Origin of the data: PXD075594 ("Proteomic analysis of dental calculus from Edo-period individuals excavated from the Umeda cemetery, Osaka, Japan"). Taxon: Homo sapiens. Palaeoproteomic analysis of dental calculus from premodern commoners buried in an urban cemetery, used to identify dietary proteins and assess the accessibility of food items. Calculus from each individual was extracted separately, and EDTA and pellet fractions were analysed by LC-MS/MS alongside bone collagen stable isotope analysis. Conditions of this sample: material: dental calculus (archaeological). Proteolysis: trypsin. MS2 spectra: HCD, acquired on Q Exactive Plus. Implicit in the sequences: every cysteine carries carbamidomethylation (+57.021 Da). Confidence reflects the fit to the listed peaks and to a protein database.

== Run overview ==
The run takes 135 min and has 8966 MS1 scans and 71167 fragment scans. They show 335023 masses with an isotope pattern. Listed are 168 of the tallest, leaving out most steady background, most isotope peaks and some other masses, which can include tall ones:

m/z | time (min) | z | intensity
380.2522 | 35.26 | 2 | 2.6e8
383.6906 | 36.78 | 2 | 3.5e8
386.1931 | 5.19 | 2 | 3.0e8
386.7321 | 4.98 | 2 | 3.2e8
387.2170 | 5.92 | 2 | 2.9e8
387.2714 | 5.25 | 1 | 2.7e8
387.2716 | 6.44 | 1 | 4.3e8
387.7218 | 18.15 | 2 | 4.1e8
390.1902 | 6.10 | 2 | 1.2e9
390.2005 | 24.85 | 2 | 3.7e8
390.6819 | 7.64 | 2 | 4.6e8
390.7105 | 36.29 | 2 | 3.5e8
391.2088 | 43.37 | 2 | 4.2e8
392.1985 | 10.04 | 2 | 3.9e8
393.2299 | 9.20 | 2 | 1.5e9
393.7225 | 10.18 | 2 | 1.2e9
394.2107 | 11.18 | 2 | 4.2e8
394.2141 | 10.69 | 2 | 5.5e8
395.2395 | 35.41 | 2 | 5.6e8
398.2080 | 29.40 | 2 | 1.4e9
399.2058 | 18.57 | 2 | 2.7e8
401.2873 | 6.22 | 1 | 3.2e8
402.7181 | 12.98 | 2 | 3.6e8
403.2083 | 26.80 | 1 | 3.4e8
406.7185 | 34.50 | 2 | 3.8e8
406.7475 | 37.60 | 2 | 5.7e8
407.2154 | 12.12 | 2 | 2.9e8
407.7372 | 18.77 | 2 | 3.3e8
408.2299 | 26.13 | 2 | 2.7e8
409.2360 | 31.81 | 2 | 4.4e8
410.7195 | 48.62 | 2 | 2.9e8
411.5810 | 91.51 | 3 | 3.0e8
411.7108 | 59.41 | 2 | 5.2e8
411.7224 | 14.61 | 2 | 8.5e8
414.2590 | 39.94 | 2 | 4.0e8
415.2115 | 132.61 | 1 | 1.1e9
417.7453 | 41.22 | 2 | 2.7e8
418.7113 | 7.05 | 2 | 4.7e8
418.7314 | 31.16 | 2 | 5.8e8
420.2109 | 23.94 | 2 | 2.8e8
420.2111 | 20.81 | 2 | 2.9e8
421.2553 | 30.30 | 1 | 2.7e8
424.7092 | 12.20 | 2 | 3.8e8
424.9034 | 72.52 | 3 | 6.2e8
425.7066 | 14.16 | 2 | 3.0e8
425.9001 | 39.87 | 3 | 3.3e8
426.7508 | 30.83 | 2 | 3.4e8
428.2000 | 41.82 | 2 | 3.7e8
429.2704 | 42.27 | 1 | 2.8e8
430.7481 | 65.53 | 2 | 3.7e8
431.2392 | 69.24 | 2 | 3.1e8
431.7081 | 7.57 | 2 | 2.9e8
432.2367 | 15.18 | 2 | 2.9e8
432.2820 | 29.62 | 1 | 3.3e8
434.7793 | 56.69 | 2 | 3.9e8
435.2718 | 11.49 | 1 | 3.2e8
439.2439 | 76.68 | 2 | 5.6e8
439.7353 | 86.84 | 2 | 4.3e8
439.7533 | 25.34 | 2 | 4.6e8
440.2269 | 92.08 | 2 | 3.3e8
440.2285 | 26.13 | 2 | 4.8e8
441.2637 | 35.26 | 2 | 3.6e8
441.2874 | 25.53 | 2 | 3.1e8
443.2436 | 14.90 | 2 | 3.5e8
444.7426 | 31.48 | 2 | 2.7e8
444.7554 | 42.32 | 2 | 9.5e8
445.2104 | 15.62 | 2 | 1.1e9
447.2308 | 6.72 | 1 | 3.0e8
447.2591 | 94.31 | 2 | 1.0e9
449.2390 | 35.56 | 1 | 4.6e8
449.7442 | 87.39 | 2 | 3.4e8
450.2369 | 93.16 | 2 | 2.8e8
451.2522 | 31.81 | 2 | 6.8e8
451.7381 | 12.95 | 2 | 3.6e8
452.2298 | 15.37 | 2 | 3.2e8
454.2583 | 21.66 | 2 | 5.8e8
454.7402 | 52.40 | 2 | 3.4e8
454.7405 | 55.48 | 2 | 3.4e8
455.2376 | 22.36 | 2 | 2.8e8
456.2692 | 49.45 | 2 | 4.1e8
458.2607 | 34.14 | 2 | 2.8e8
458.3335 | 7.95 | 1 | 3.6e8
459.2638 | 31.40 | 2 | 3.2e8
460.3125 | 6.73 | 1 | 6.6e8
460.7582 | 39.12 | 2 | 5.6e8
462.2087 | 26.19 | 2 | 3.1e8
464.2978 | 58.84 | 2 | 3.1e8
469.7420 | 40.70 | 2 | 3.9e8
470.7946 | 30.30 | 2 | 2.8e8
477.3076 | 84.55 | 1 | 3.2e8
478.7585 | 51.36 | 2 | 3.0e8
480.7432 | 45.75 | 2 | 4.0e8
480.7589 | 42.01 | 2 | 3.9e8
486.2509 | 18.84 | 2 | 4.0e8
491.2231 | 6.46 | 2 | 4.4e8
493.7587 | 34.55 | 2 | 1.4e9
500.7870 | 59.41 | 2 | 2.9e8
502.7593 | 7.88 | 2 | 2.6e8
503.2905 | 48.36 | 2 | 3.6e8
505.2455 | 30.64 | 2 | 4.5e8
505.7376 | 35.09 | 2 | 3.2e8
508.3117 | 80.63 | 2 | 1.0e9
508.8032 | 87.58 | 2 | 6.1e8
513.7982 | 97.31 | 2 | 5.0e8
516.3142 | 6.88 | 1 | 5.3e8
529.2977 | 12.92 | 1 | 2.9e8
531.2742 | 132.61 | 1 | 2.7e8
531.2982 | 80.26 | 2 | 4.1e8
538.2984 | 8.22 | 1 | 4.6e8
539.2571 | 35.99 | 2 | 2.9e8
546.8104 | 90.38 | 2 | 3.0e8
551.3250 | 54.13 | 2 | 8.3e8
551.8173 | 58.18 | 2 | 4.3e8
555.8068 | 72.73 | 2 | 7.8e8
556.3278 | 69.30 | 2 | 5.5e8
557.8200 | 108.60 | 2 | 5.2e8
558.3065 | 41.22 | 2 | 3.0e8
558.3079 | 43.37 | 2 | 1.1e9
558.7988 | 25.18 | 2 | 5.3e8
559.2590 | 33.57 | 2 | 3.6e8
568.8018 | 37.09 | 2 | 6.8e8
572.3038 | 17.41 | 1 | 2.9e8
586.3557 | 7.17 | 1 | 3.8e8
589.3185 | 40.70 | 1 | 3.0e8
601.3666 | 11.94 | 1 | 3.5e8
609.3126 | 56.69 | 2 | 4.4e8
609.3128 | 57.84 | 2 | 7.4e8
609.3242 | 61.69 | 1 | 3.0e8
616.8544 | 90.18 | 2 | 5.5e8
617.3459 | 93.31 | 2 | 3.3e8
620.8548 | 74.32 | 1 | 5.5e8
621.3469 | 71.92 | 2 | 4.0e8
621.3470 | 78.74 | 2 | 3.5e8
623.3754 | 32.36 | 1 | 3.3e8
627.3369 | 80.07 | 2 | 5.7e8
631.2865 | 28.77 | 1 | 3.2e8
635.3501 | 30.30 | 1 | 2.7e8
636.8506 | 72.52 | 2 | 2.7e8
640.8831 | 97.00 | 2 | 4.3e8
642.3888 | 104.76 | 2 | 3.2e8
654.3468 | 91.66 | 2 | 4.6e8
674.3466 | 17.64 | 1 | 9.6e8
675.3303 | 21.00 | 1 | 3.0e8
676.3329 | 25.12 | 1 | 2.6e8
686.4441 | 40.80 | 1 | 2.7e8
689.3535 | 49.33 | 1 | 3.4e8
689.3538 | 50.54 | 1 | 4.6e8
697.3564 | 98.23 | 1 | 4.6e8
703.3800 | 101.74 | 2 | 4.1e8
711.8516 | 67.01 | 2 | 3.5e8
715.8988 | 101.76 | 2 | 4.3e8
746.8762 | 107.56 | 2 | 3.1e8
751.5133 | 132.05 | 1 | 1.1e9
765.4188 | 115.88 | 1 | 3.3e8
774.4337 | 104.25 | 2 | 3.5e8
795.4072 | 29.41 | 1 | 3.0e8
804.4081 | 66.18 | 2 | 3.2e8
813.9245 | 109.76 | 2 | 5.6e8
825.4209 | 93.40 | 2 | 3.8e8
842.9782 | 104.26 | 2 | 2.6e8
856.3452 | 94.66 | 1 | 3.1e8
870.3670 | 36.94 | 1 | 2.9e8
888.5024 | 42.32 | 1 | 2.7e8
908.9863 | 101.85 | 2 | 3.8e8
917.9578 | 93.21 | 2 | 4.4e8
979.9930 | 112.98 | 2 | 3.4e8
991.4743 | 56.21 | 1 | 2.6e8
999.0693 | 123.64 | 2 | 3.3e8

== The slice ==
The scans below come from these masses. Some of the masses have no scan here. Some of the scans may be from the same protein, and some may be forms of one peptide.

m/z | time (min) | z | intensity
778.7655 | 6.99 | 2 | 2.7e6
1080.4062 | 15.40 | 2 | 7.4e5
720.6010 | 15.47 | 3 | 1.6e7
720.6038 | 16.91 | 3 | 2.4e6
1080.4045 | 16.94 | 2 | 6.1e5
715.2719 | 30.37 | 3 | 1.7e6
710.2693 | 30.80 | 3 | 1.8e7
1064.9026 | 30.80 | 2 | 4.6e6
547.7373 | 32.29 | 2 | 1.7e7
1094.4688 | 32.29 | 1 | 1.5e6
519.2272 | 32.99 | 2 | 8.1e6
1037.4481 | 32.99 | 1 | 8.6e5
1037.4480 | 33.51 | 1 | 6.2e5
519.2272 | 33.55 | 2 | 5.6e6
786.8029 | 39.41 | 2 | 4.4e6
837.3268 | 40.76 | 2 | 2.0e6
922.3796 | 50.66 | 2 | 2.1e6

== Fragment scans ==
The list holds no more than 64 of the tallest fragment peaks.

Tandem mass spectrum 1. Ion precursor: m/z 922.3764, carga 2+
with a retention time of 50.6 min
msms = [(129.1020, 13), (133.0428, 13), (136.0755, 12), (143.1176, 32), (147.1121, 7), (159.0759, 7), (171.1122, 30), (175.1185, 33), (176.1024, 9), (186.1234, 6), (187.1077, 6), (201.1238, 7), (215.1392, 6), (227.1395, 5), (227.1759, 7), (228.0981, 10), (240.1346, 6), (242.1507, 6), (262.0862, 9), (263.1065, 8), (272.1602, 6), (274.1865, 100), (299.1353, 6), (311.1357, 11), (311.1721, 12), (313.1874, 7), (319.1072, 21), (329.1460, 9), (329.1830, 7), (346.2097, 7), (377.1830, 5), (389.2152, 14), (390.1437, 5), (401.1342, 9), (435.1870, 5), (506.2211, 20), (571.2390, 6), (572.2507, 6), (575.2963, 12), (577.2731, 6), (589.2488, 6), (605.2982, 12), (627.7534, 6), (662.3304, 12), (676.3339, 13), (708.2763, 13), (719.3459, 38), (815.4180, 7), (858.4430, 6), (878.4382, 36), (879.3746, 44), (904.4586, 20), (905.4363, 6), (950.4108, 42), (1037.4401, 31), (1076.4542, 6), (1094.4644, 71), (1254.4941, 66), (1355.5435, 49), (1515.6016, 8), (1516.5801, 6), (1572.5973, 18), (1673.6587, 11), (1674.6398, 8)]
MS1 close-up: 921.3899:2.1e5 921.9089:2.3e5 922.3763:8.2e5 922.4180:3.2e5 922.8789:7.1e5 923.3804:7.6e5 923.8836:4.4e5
Peptide candidates:
1. AVTGCTCGSACGSWDVR (prob. 0.99)
From: Resistin (RETN, Q9HD89)
Fragment assignments: 175.1185 y_1 | 274.1865 y_2 | 389.2152 y_3 | 575.2963 y_4 | 662.3304 y_5 | 719.3459 y_6 | 879.3746 y_7 | 950.4108 y_8 | 1037.4401 y_9 | 1094.4644 y_10 | 1254.4941 y_11 | 627.7534 y_11++ | 1355.5435 y_12 | 1572.5973 y_14 | 1673.6587 y_15 | 171.1122 b_2 | 272.1602 b_3 | 329.1830 b_4 | 1076.4542 y_10-H2O | 311.1721 b_4-H2O | 572.2507 b_6-H2O | 143.1176 a_2 | 159.0759 int TG | 201.1238 int VT | 262.0862 int CT | 319.1072 int TGC | 133.0428 immonium C(cam)

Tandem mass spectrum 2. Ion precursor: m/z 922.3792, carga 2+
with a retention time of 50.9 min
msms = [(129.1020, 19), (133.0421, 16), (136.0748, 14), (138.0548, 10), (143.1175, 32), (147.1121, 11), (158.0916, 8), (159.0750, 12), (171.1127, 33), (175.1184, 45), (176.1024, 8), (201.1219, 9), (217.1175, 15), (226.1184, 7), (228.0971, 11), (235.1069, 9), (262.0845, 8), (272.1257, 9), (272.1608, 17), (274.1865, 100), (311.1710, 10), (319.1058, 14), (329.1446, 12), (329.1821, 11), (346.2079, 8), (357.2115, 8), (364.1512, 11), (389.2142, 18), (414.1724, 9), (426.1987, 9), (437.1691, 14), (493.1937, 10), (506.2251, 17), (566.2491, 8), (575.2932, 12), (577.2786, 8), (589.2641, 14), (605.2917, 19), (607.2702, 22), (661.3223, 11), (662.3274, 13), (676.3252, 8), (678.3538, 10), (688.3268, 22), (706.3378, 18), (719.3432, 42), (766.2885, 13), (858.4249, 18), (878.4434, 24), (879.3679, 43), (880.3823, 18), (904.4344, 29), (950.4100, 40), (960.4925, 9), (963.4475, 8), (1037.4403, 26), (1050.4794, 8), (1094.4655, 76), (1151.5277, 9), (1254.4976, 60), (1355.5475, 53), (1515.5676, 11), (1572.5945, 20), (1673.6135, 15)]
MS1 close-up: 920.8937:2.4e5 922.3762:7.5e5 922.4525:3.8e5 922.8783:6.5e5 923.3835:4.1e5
Same precursor as scan 1 and at about the same time. Shared peaks include that scan's y_6, y_7, y_8, y_9, y_10, y_11, y_12 and y_14.
Peptide candidates:
1. AVTGCTCGSACGSWDVR (prob. 0.99)
From: Resistin (RETN, Q9HD89)
Fragment assignments: 175.1184 y_1 | 274.1865 y_2 | 389.2142 y_3 | 575.2932 y_4 | 662.3274 y_5 | 719.3432 y_6 | 879.3679 y_7 | 950.4100 y_8 | 1037.4403 y_9 | 1094.4655 y_10 | 1254.4976 y_11 | 1355.5475 y_12 | 1515.5676 y_13 | 1572.5945 y_14 | 171.1127 b_2 | 272.1608 b_3 | 329.1821 b_4 | 158.0916 y_1-NH3 | 311.1710 b_4-H2O | 143.1175 a_2 | 159.0750 int TG | 201.1219 int VT | 262.0845 int CT | 319.1058 int TGC | 133.0421 immonium C(cam)

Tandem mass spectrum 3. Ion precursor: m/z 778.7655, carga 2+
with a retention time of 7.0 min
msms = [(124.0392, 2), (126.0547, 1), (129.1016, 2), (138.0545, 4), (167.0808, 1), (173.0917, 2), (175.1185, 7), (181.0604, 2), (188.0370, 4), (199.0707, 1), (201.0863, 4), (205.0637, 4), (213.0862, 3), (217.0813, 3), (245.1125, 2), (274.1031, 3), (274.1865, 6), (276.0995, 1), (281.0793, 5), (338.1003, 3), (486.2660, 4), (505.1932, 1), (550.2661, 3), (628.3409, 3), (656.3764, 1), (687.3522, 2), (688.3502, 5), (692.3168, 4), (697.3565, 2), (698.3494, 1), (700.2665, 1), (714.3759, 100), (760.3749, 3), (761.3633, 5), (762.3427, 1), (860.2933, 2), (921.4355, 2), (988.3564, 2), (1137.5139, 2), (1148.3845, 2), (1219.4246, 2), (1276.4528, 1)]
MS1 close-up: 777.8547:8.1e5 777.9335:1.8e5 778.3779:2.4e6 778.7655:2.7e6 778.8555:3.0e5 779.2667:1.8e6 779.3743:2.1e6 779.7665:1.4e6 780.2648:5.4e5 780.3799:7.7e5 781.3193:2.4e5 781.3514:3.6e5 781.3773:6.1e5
Peptide candidates:
1. AETTCHCQCAGM[Oxidation]D (prob. 0.90)
From: Resistin (RETN, Q9HD89)
Fragment assignments: 281.0793 y_2 | 338.1003 y_3 | 201.0863 b_2 | 700.2665 b_6 | 860.2933 b_7 | 988.3564 b_8 | 1148.3845 b_9 | 1219.4246 b_10 | 1276.4528 b_11 | 217.0813 y_2-CH4SO | 274.1031 y_3-CH4SO | 173.0917 a_2

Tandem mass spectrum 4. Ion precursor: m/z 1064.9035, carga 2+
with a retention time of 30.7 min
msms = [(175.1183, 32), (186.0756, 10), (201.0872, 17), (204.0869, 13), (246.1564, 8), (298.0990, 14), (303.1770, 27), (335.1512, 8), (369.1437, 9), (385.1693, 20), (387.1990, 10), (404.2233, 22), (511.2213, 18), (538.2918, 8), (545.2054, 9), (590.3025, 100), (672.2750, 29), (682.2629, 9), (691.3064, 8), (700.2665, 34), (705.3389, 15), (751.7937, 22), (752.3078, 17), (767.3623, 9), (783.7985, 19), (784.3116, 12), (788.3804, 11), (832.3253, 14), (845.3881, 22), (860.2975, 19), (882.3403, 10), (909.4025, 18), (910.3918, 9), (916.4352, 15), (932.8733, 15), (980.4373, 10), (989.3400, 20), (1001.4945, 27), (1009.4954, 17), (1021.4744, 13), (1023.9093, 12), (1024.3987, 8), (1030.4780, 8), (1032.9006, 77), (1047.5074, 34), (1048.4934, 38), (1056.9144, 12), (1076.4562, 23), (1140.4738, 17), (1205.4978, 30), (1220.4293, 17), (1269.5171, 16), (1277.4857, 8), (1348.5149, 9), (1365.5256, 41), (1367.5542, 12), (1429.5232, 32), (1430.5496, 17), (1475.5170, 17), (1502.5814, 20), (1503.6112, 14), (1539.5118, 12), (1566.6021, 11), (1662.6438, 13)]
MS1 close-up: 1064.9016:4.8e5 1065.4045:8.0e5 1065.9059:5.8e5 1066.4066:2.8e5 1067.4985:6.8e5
Relative to scan 3, the neutral mass is about 572.28 Da heavier. Shared peaks include that scan's b_2, b_6 and b_7.
Peptide candidates:
1. AETTCHCQ[Deamidated]CAGM[Oxidation]DWTGAR (prob. 0.99)
From: Resistin (RETN, Q9HD89)
Fragment assignments: 175.1183 y_1 | 246.1564 y_2 | 303.1770 y_3 | 404.2233 y_4 | 590.3025 y_5 | 705.3389 y_6 | 909.4025 y_8 | 980.4373 y_9 | 1140.4738 y_10 | 1269.5171 y_11 | 1429.5232 y_12 | 1566.6021 y_13 | 783.7985 y_13++ | 201.0872 b_2 | 700.2665 b_6 | 860.2975 b_7 | 989.3400 b_8 | 1220.4293 b_10 | 1539.5118 b_13 | 387.1990 y_4-NH3 | 845.3881 y_8-CH4SO | 1076.4562 y_10-CH4SO | 1205.4978 y_11-CH4SO | 1365.5256 y_12-CH4SO | 1502.5814 y_13-CH4SO | 385.1693 b_4-H2O | 545.2054 b_5-H2O | 682.2629 b_6-H2O | 672.2750 a_6 | 1032.9006 parent-CH4SO++ | 298.0990 int CH

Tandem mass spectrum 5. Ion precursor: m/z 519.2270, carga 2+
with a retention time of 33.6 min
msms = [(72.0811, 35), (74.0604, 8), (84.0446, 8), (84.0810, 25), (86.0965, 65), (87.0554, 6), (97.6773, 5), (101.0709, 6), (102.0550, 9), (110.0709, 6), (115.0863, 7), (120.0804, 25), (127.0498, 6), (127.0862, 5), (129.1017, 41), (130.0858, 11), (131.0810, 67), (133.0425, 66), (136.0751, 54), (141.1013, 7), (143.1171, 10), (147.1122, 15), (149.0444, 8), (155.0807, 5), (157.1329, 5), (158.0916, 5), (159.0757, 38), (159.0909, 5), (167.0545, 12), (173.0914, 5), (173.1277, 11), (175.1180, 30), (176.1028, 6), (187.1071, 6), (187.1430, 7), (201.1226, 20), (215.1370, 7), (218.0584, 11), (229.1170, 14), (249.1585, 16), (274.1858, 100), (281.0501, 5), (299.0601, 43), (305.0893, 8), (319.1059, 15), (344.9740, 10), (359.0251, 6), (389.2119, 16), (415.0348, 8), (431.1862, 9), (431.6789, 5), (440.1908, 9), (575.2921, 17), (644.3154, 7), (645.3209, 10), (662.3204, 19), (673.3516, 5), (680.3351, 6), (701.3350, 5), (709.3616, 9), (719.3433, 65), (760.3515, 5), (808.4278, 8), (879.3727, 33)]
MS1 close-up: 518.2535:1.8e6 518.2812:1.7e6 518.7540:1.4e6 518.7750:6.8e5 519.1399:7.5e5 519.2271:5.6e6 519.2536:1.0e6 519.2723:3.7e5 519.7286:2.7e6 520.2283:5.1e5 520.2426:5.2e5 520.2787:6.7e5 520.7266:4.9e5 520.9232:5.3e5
Against scan 1, this peptide measures about 806.30 Da lighter. Shared peaks include that scan's y_1, y_2, y_3, y_4, y_5, y_6 and y_7.
Peptide candidates:
1. SACGSWDVR (prob. 0.99)
From: Resistin (RETN, Q9HD89)
Fragment assignments: 175.1180 y_1 | 274.1858 y_2 | 389.2119 y_3 | 575.2921 y_4 | 662.3204 y_5 | 719.3433 y_6 | 879.3727 y_7 | 440.1908 y_7++ | 159.0757 b_2 | 319.1059 b_3 | 158.0916 y_1-NH3 | 644.3154 y_5-H2O | 701.3350 y_6-H2O | 431.1862 y_7-H2O++ | 431.6789 y_7-NH3++ | 131.0810 a_2 | 218.0584 int CG | 305.0893 int CGS | 72.0811 immonium V | 133.0425 immonium C(cam) | 159.0909 immonium W

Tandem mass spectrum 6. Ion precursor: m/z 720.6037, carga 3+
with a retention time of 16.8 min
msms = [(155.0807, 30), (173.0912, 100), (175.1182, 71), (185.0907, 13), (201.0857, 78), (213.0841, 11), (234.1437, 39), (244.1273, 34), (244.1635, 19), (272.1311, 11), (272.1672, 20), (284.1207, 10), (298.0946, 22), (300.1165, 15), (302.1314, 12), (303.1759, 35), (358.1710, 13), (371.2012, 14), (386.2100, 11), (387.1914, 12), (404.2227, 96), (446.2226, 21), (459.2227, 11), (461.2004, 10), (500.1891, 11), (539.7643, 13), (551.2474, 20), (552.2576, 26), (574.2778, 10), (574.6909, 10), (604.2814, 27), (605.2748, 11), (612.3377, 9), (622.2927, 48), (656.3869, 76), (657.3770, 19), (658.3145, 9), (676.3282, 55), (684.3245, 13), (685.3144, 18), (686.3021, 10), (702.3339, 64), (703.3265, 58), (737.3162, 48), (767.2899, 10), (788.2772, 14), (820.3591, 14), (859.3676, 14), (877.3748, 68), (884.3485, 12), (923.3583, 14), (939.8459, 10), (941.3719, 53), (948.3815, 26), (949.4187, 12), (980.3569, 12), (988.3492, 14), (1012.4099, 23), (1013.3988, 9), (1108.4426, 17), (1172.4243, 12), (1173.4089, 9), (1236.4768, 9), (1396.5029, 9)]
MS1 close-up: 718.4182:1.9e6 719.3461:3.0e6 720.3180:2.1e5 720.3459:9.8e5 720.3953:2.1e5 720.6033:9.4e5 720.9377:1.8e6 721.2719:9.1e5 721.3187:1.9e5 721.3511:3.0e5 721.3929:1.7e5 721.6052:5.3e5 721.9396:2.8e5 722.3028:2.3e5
Compared with scan 4, the neutral mass is about 31.00 Da heavier. The peaks in common include scan 4's b_2, y_1, y_3 and y_4.
Peptide candidates:
1. AETTCHCQCAGM[Oxidation]DW[Dioxidation]TGAR (prob. 0.90)
From: Resistin (RETN, Q9HD89)
Fragment assignments: 175.1182 y_1 | 303.1759 y_3 | 404.2227 y_4 | 622.2927 y_5 | 737.3162 y_6 | 884.3485 y_7 | 941.3719 y_8 | 1012.4099 y_9 | 1172.4243 y_10 | 980.3569 y_16++ | 201.0857 b_2 | 302.1314 b_3 | 988.3492 b_8 | 574.6909 b_9++ | 386.2100 y_4-H2O | 387.1914 y_4-NH3 | 604.2814 y_5-H2O | 877.3748 y_8-CH4SO | 923.3583 y_8-H2O | 1108.4426 y_10-CH4SO | 284.1207 b_3-H2O | 173.0912 a_2 | 298.0946 int CH | 500.1891 int TTCH

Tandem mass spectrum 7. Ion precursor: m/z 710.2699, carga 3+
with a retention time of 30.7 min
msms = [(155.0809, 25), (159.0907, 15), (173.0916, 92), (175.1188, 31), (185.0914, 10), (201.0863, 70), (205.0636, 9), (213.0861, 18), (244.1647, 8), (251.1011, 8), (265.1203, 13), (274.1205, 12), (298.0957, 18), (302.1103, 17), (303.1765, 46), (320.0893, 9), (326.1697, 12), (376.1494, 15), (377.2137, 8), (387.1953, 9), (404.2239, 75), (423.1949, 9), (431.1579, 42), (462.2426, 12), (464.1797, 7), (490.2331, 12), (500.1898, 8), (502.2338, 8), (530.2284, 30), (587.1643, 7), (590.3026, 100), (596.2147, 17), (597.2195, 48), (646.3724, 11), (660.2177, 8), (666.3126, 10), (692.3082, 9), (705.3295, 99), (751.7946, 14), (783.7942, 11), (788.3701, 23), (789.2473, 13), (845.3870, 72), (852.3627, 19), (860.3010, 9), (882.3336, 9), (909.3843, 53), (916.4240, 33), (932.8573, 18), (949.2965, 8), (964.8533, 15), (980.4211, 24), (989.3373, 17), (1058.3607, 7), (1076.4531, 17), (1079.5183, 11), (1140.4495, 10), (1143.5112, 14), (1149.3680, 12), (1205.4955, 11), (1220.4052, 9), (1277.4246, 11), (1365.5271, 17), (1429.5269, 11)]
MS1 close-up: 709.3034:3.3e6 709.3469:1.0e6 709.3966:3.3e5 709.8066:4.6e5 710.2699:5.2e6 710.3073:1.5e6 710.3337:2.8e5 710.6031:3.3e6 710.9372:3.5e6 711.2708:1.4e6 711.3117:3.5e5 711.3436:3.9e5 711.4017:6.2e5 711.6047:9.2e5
Same neutral mass as scan 4, at another charge and at about the same time. The peaks in common include scan 4's y_4, y_5, y_6, y_8, y_9, y_10, y_12 and y_13++.
Peptide candidates:
1. AETTCHCQ[Deamidated]CAGM[Oxidation]DWTGAR (prob. 0.99)
From: Resistin (RETN, Q9HD89)
Fragment assignments: 175.1188 y_1 | 303.1765 y_3 | 404.2239 y_4 | 590.3026 y_5 | 705.3295 y_6 | 852.3627 y_7 | 909.3843 y_8 | 980.4211 y_9 | 1140.4495 y_10 | 1429.5269 y_12 | 783.7942 y_13++ | 964.8533 y_16++ | 201.0863 b_2 | 860.3010 b_7 | 989.3373 b_8 | 1149.3680 b_9 | 1220.4052 b_10 | 1277.4246 b_11 | 387.1953 y_4-NH3 | 788.3701 y_7-CH4SO | 845.3870 y_8-CH4SO | 916.4240 y_9-CH4SO | 1076.4531 y_10-CH4SO | 1205.4955 y_11-CH4SO | 1365.5271 y_12-CH4SO | 751.7946 y_13-CH4SO++ | 932.8573 y_16-CH4SO++ | 173.0916 a_2 | 205.0636 int GM[Oxidation] | 298.0957 int CH | 302.1103 int DW | 320.0893 int GM[Oxidation]D | 500.1898 int TTCH | 587.1643 int CHCQ[Deamidated] | 159.0907 immonium W

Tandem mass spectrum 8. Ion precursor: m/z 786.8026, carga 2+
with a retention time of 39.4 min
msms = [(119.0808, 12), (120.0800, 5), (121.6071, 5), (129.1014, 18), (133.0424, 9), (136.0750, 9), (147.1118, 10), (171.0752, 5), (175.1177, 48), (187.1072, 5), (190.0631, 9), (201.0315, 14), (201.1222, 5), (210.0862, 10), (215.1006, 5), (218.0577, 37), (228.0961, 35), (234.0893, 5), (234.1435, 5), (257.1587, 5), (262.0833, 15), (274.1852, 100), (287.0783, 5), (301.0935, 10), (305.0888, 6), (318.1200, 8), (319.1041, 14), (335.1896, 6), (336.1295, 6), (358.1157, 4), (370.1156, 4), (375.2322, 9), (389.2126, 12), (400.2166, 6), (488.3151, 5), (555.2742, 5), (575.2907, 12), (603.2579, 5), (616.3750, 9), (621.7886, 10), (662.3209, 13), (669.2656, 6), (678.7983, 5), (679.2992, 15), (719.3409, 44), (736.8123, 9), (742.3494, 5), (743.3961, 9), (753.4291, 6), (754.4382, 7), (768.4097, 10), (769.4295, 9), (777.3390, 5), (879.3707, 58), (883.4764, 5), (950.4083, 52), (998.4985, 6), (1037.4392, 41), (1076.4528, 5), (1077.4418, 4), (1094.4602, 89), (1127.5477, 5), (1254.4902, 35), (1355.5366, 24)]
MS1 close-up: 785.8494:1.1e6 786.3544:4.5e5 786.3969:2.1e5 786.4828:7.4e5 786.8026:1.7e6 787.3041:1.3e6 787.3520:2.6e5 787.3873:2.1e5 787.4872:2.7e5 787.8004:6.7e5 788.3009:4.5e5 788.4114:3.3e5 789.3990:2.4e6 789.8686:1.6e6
Compared with scan 1, the neutral mass is about 271.15 Da lighter. The peaks in common include that scan's y_5, y_6, y_7, y_8, y_9, y_10, y_11 and y_12.
Peptide candidates:
1. GCTCGSACGSWDVR (prob. 0.99)
From: Resistin (RETN, Q9HD89)
Fragment assignments: 175.1177 y_1 | 274.1852 y_2 | 389.2126 y_3 | 575.2907 y_4 | 662.3209 y_5 | 719.3409 y_6 | 879.3707 y_7 | 950.4083 y_8 | 1037.4392 y_9 | 1094.4602 y_10 | 1254.4902 y_11 | 1355.5366 y_12 | 218.0577 b_2 | 319.1041 b_3 | 257.1587 y_2-NH3 | 1076.4528 y_10-H2O | 1077.4418 y_10-NH3 | 669.2656 y_12-H2O++ | 301.0935 b_3-H2O | 190.0631 a_2 | 187.1072 int DV-CO | 215.1006 int DV | 234.0893 int CT-CO | 262.0833 int CT | 287.0783 int CGS-H2O | 305.0888 int CGS | 133.0424 immonium C(cam)

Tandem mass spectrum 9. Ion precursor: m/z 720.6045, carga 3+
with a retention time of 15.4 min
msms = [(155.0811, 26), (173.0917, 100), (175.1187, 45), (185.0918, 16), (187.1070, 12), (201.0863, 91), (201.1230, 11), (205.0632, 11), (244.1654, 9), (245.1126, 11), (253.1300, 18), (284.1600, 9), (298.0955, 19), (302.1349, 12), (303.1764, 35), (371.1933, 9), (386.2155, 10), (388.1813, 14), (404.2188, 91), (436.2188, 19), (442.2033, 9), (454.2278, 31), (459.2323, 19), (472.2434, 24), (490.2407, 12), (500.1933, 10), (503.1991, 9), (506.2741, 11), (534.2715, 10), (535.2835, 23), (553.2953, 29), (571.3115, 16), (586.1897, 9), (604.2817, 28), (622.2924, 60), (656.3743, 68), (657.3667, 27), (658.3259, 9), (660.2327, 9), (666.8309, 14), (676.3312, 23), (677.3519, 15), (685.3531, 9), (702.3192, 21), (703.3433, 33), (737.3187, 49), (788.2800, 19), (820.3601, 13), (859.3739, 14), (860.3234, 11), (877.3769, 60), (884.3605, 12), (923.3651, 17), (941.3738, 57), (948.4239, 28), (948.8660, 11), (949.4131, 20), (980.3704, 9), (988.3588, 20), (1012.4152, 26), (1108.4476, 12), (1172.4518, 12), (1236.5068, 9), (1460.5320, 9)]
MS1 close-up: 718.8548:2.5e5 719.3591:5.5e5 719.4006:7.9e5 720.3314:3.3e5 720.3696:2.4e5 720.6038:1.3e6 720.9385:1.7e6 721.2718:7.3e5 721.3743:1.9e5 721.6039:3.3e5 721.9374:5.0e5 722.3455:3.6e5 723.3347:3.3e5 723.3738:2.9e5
Same precursor as scan 6. The peaks in common include that scan's y_3, y_4, y_5, y_6, y_7, y_8, y_9 and y_16++.
Peptide candidates:
1. AETTCHCQCAGM[Oxidation]DW[Dioxidation]TGAR (prob. 0.90)
From: Resistin (RETN, Q9HD89)
Fragment assignments: 175.1187 y_1 | 303.1764 y_3 | 404.2188 y_4 | 622.2924 y_5 | 737.3187 y_6 | 884.3605 y_7 | 941.3738 y_8 | 1012.4152 y_9 | 1172.4518 y_10 | 1460.5320 y_12 | 980.3704 y_16++ | 201.0863 b_2 | 302.1349 b_3 | 988.3588 b_8 | 386.2155 y_4-H2O | 604.2817 y_5-H2O | 820.3601 y_7-CH4SO | 877.3769 y_8-CH4SO | 923.3651 y_8-H2O | 1108.4476 y_10-CH4SO | 1236.5068 y_11-CH4SO | 173.0917 a_2 | 205.0632 int GM[Oxidation] | 298.0955 int CH | 500.1933 int TTCH

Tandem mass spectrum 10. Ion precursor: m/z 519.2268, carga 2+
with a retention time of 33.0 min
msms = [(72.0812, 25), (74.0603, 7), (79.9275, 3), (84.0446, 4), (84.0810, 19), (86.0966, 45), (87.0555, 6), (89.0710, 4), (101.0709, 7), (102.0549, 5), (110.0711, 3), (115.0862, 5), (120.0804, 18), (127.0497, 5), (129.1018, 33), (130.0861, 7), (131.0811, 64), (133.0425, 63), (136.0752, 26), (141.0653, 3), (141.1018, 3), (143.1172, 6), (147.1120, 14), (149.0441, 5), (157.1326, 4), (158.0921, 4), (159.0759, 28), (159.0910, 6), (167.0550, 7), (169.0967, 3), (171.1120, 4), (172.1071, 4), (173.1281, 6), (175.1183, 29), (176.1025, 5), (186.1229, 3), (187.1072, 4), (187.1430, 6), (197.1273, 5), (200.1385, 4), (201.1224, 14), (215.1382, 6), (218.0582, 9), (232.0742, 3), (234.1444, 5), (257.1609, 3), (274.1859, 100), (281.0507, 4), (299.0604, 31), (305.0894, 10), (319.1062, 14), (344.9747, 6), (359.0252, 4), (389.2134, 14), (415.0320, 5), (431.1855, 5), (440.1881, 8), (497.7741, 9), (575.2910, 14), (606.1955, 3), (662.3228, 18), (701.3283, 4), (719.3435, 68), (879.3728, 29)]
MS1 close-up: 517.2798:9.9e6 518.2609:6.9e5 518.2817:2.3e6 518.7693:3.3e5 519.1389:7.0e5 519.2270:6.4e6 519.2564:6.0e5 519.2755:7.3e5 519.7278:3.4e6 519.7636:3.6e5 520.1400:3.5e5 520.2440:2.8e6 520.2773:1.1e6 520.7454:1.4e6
The same precursor as scan 5. The peaks in common include scan 5's y_1, y_2, y_3, y_4, y_5, y_6, y_7 and y_7++.
Peptide candidates:
1. SACGSWDVR (prob. 0.99)
From: Resistin (RETN, Q9HD89)
Fragment assignments: 175.1183 y_1 | 274.1859 y_2 | 389.2134 y_3 | 575.2910 y_4 | 662.3228 y_5 | 719.3435 y_6 | 879.3728 y_7 | 440.1881 y_7++ | 159.0759 b_2 | 319.1062 b_3 | 158.0921 y_1-NH3 | 257.1609 y_2-NH3 | 701.3283 y_6-H2O | 431.1855 y_7-H2O++ | 141.0653 b_2-H2O | 131.0811 a_2 | 218.0582 int CG | 232.0742 int AC | 305.0894 int CGS | 72.0812 immonium V | 133.0425 immonium C(cam) | 159.0910 immonium W

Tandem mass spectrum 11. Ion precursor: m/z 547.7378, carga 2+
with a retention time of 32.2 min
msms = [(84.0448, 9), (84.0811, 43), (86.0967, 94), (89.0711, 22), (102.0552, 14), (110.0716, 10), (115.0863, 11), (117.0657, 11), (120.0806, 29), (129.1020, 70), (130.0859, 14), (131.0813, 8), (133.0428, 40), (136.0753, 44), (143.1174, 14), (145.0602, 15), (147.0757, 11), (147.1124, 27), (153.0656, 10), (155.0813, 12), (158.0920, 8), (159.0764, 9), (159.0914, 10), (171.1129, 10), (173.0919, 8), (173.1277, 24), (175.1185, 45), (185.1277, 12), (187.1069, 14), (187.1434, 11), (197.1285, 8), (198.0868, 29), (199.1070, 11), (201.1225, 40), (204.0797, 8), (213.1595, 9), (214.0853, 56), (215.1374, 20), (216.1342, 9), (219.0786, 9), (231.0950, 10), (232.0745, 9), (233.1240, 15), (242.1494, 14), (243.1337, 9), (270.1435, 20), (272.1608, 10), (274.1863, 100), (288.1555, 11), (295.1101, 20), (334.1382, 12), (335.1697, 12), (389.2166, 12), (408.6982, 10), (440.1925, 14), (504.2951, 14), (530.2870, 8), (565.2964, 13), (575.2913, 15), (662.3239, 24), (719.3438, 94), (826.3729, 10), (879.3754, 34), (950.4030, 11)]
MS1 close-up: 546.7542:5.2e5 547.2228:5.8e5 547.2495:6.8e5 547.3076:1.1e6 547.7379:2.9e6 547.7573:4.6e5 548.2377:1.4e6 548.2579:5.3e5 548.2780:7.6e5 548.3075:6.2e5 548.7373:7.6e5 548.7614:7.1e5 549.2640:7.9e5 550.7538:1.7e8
Against scan 5, this peptide measures about 57.02 Da heavier. Recurring here: scan 5's y_1, y_2, y_3, y_4, y_5, y_6, y_7 and y_7++.
Peptide candidates:
1. GSACGSWDVR (prob. 0.99)
From: Resistin (RETN, Q9HD89)
Fragment assignments: 175.1185 y_1 | 274.1863 y_2 | 389.2166 y_3 | 575.2913 y_4 | 662.3239 y_5 | 719.3438 y_6 | 879.3754 y_7 | 440.1925 y_7++ | 950.4030 y_8 | 145.0602 b_2 | 158.0920 y_1-NH3 | 198.0868 b_3-H2O | 117.0657 a_2 | 133.0428 immonium C(cam) | 159.0914 immonium W

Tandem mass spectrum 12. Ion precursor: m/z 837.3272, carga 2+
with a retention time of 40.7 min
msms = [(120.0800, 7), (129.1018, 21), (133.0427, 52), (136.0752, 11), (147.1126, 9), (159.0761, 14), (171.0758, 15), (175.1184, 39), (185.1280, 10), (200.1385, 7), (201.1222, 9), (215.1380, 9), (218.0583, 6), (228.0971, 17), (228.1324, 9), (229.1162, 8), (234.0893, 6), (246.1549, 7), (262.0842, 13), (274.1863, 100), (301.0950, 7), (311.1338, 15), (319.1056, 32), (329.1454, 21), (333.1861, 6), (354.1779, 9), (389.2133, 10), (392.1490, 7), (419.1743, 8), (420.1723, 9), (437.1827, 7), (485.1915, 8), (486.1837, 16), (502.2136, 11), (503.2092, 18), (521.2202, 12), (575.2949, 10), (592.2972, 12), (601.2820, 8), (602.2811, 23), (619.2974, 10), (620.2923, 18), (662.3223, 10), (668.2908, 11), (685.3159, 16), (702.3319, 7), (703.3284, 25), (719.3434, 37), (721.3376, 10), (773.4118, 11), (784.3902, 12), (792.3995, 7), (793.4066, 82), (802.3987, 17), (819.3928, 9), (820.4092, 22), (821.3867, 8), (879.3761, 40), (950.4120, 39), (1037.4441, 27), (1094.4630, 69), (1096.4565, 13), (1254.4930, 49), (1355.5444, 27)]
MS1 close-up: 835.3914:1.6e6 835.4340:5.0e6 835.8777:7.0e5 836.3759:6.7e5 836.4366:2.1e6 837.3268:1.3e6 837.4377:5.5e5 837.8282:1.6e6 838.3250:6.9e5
Compared with scan 8, the neutral mass is about 101.05 Da heavier. Shared peaks include that scan's y_5, y_6, y_7, y_8, y_9, y_10, y_11 and y_12. Moved by the same mass: scan 8's b_2 to 319.1056 (b_3 here).
Peptide candidates:
1. TGCTCGSACGSWDVR (prob. 0.99)
From: Resistin (RETN, Q9HD89)
Fragment assignments: 175.1184 y_1 | 274.1863 y_2 | 389.2133 y_3 | 575.2949 y_4 | 662.3223 y_5 | 719.3434 y_6 | 879.3761 y_7 | 950.4120 y_8 | 1037.4441 y_9 | 1094.4630 y_10 | 1254.4930 y_11 | 1355.5444 y_12 | 159.0761 b_2 | 319.1056 b_3 | 301.0950 b_3-H2O | 218.0583 int GC | 234.0893 int CT-CO | 262.0842 int CT | 133.0427 immonium C(cam)

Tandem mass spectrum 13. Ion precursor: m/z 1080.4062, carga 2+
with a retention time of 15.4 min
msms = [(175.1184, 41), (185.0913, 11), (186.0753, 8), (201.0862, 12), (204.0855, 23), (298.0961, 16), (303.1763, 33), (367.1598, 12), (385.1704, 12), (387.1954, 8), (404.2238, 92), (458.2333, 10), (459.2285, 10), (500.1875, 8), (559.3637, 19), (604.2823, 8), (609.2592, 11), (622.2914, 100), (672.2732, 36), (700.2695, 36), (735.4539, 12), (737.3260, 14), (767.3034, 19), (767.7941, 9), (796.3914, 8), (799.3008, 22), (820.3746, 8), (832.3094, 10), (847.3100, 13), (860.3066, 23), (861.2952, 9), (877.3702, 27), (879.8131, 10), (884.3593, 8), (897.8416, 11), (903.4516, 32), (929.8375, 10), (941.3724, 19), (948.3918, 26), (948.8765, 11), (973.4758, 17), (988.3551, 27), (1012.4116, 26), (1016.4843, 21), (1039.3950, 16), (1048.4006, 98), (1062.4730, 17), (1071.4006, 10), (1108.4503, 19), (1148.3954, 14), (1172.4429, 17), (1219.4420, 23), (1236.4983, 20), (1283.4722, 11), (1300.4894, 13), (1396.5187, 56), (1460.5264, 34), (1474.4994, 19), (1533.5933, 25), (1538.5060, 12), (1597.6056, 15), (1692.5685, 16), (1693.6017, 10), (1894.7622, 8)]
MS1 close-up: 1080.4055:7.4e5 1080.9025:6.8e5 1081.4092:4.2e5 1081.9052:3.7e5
Same neutral mass as scan 9, at another charge and at about the same time. The peaks in common include that scan's y_4, y_5, y_6, y_7, y_8, y_9, y_10 and y_12.
Peptide candidates:
1. AETTCHCQCAGM[Oxidation]DW[Dioxidation]TGAR (prob. 0.90)
From: Resistin (RETN, Q9HD89)
Fragment assignments: 175.1184 y_1 | 303.1763 y_3 | 404.2238 y_4 | 622.2914 y_5 | 737.3260 y_6 | 884.3593 y_7 | 941.3724 y_8 | 1012.4116 y_9 | 1172.4429 y_10 | 1300.4894 y_11 | 1460.5264 y_12 | 1597.6056 y_13 | 799.3008 y_13++ | 929.8375 y_15++ | 201.0862 b_2 | 700.2695 b_6 | 860.3066 b_7 | 988.3551 b_8 | 1148.3954 b_9 | 1219.4420 b_10 | 1538.5060 b_13 | 387.1954 y_4-NH3 | 604.2823 y_5-H2O | 1108.4503 y_10-CH4SO | 1236.4983 y_11-CH4SO | 1283.4722 y_11-NH3 | 1533.5933 y_13-CH4SO | 767.3034 y_13-CH4SO++ | 897.8416 y_15-CH4SO++ | 385.1704 b_4-H2O | 1692.5685 b_14-CH4SO | 672.2732 a_6 | 832.3094 a_7 | 1048.4006 parent-CH4SO++ | 1071.4006 parent-H2O++ | 298.0961 int CH | 500.1875 int TTCH

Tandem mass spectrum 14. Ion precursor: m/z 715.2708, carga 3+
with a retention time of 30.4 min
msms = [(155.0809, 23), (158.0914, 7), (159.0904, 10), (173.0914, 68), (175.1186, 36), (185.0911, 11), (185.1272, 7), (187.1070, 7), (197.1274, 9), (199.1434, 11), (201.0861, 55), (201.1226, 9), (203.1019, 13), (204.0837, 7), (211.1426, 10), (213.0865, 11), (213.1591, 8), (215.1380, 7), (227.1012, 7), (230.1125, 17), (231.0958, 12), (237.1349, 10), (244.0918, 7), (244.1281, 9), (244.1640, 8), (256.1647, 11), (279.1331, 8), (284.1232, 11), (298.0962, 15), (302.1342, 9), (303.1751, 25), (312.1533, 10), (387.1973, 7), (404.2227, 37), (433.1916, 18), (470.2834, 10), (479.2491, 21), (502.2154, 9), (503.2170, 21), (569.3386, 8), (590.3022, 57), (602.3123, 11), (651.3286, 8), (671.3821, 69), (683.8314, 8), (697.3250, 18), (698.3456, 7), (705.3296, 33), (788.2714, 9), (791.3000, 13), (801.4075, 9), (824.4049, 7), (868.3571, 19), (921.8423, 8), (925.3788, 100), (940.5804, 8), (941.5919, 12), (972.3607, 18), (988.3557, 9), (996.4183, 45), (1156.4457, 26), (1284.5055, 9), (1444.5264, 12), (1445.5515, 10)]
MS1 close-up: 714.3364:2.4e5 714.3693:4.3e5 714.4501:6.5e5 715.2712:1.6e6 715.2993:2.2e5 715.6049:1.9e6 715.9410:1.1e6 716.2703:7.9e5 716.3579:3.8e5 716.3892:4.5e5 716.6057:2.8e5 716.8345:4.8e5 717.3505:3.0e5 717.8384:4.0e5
Relative to scan 6, the neutral mass is about 16.00 Da lighter. The peaks in common include scan 6's b_2, b_3, b_8, y_1, y_3 and y_4. Shifted by that mass, divided by the ion's charge: scan 6's y_7 to 868.3571, y_8 to 925.3788, y_9 to 996.4183, y_10 to 1156.4457, y_16++ to 972.3607.
Peptide candidates:
1. AETTCHCQCAGM[Dioxidation]DWTGAR (prob. 0.90)
From: Resistin (RETN, Q9HD89)
Fragment assignments: 175.1186 y_1 | 303.1751 y_3 | 404.2227 y_4 | 590.3022 y_5 | 705.3296 y_6 | 868.3571 y_7 | 925.3788 y_8 | 996.4183 y_9 | 1156.4457 y_10 | 1284.5055 y_11 | 1444.5264 y_12 | 791.3000 y_13++ | 921.8423 y_15++ | 972.3607 y_16++ | 201.0861 b_2 | 302.1342 b_3 | 988.3557 b_8 | 158.0914 y_1-NH3 | 387.1973 y_4-NH3 | 284.1232 b_3-H2O | 173.0914 a_2 | 185.0911 int TT-H2O | 203.1019 int TT | 213.0865 int ET-H2O | 230.1125 int TGA | 231.0958 int ET | 298.0962 int CH | 159.0904 immonium W

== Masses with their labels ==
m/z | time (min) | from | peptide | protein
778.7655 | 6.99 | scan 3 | AETTCHCQCAGM[Oxidation]D | RETN
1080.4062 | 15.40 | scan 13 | AETTCHCQCAGM[Oxidation]DW[Dioxidation]TGAR | RETN
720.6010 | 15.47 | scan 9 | AETTCHCQCAGM[Oxidation]DW[Dioxidation]TGAR | RETN
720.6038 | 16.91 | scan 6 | AETTCHCQCAGM[Oxidation]DW[Dioxidation]TGAR | RETN
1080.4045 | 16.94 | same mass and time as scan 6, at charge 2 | AETTCHCQCAGM[Oxidation]DW[Dioxidation]TGAR | RETN
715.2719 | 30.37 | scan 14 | AETTCHCQCAGM[Dioxidation]DWTGAR | RETN
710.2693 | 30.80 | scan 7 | AETTCHCQ[Deamidated]CAGM[Oxidation]DWTGAR | RETN
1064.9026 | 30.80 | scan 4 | AETTCHCQ[Deamidated]CAGM[Oxidation]DWTGAR | RETN
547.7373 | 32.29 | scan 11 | GSACGSWDVR | RETN
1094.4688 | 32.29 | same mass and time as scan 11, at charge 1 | GSACGSWDVR | RETN
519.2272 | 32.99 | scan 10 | SACGSWDVR | RETN
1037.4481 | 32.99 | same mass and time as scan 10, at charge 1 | SACGSWDVR | RETN
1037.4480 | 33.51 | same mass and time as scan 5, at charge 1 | SACGSWDVR | RETN
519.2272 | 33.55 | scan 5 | SACGSWDVR | RETN
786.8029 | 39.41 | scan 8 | GCTCGSACGSWDVR | RETN
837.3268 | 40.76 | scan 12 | TGCTCGSACGSWDVR | RETN
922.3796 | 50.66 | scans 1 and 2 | AVTGCTCGSACGSWDVR | RETN

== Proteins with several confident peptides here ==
- Scans 1, 2, 3, 4, 5, 6, 7, 8, 9, 10, 11, 12, 13 and 14: 7 peptides of Resistin (RETN, Q9HD89). These scans cover residues 68-102 of its 108 residues.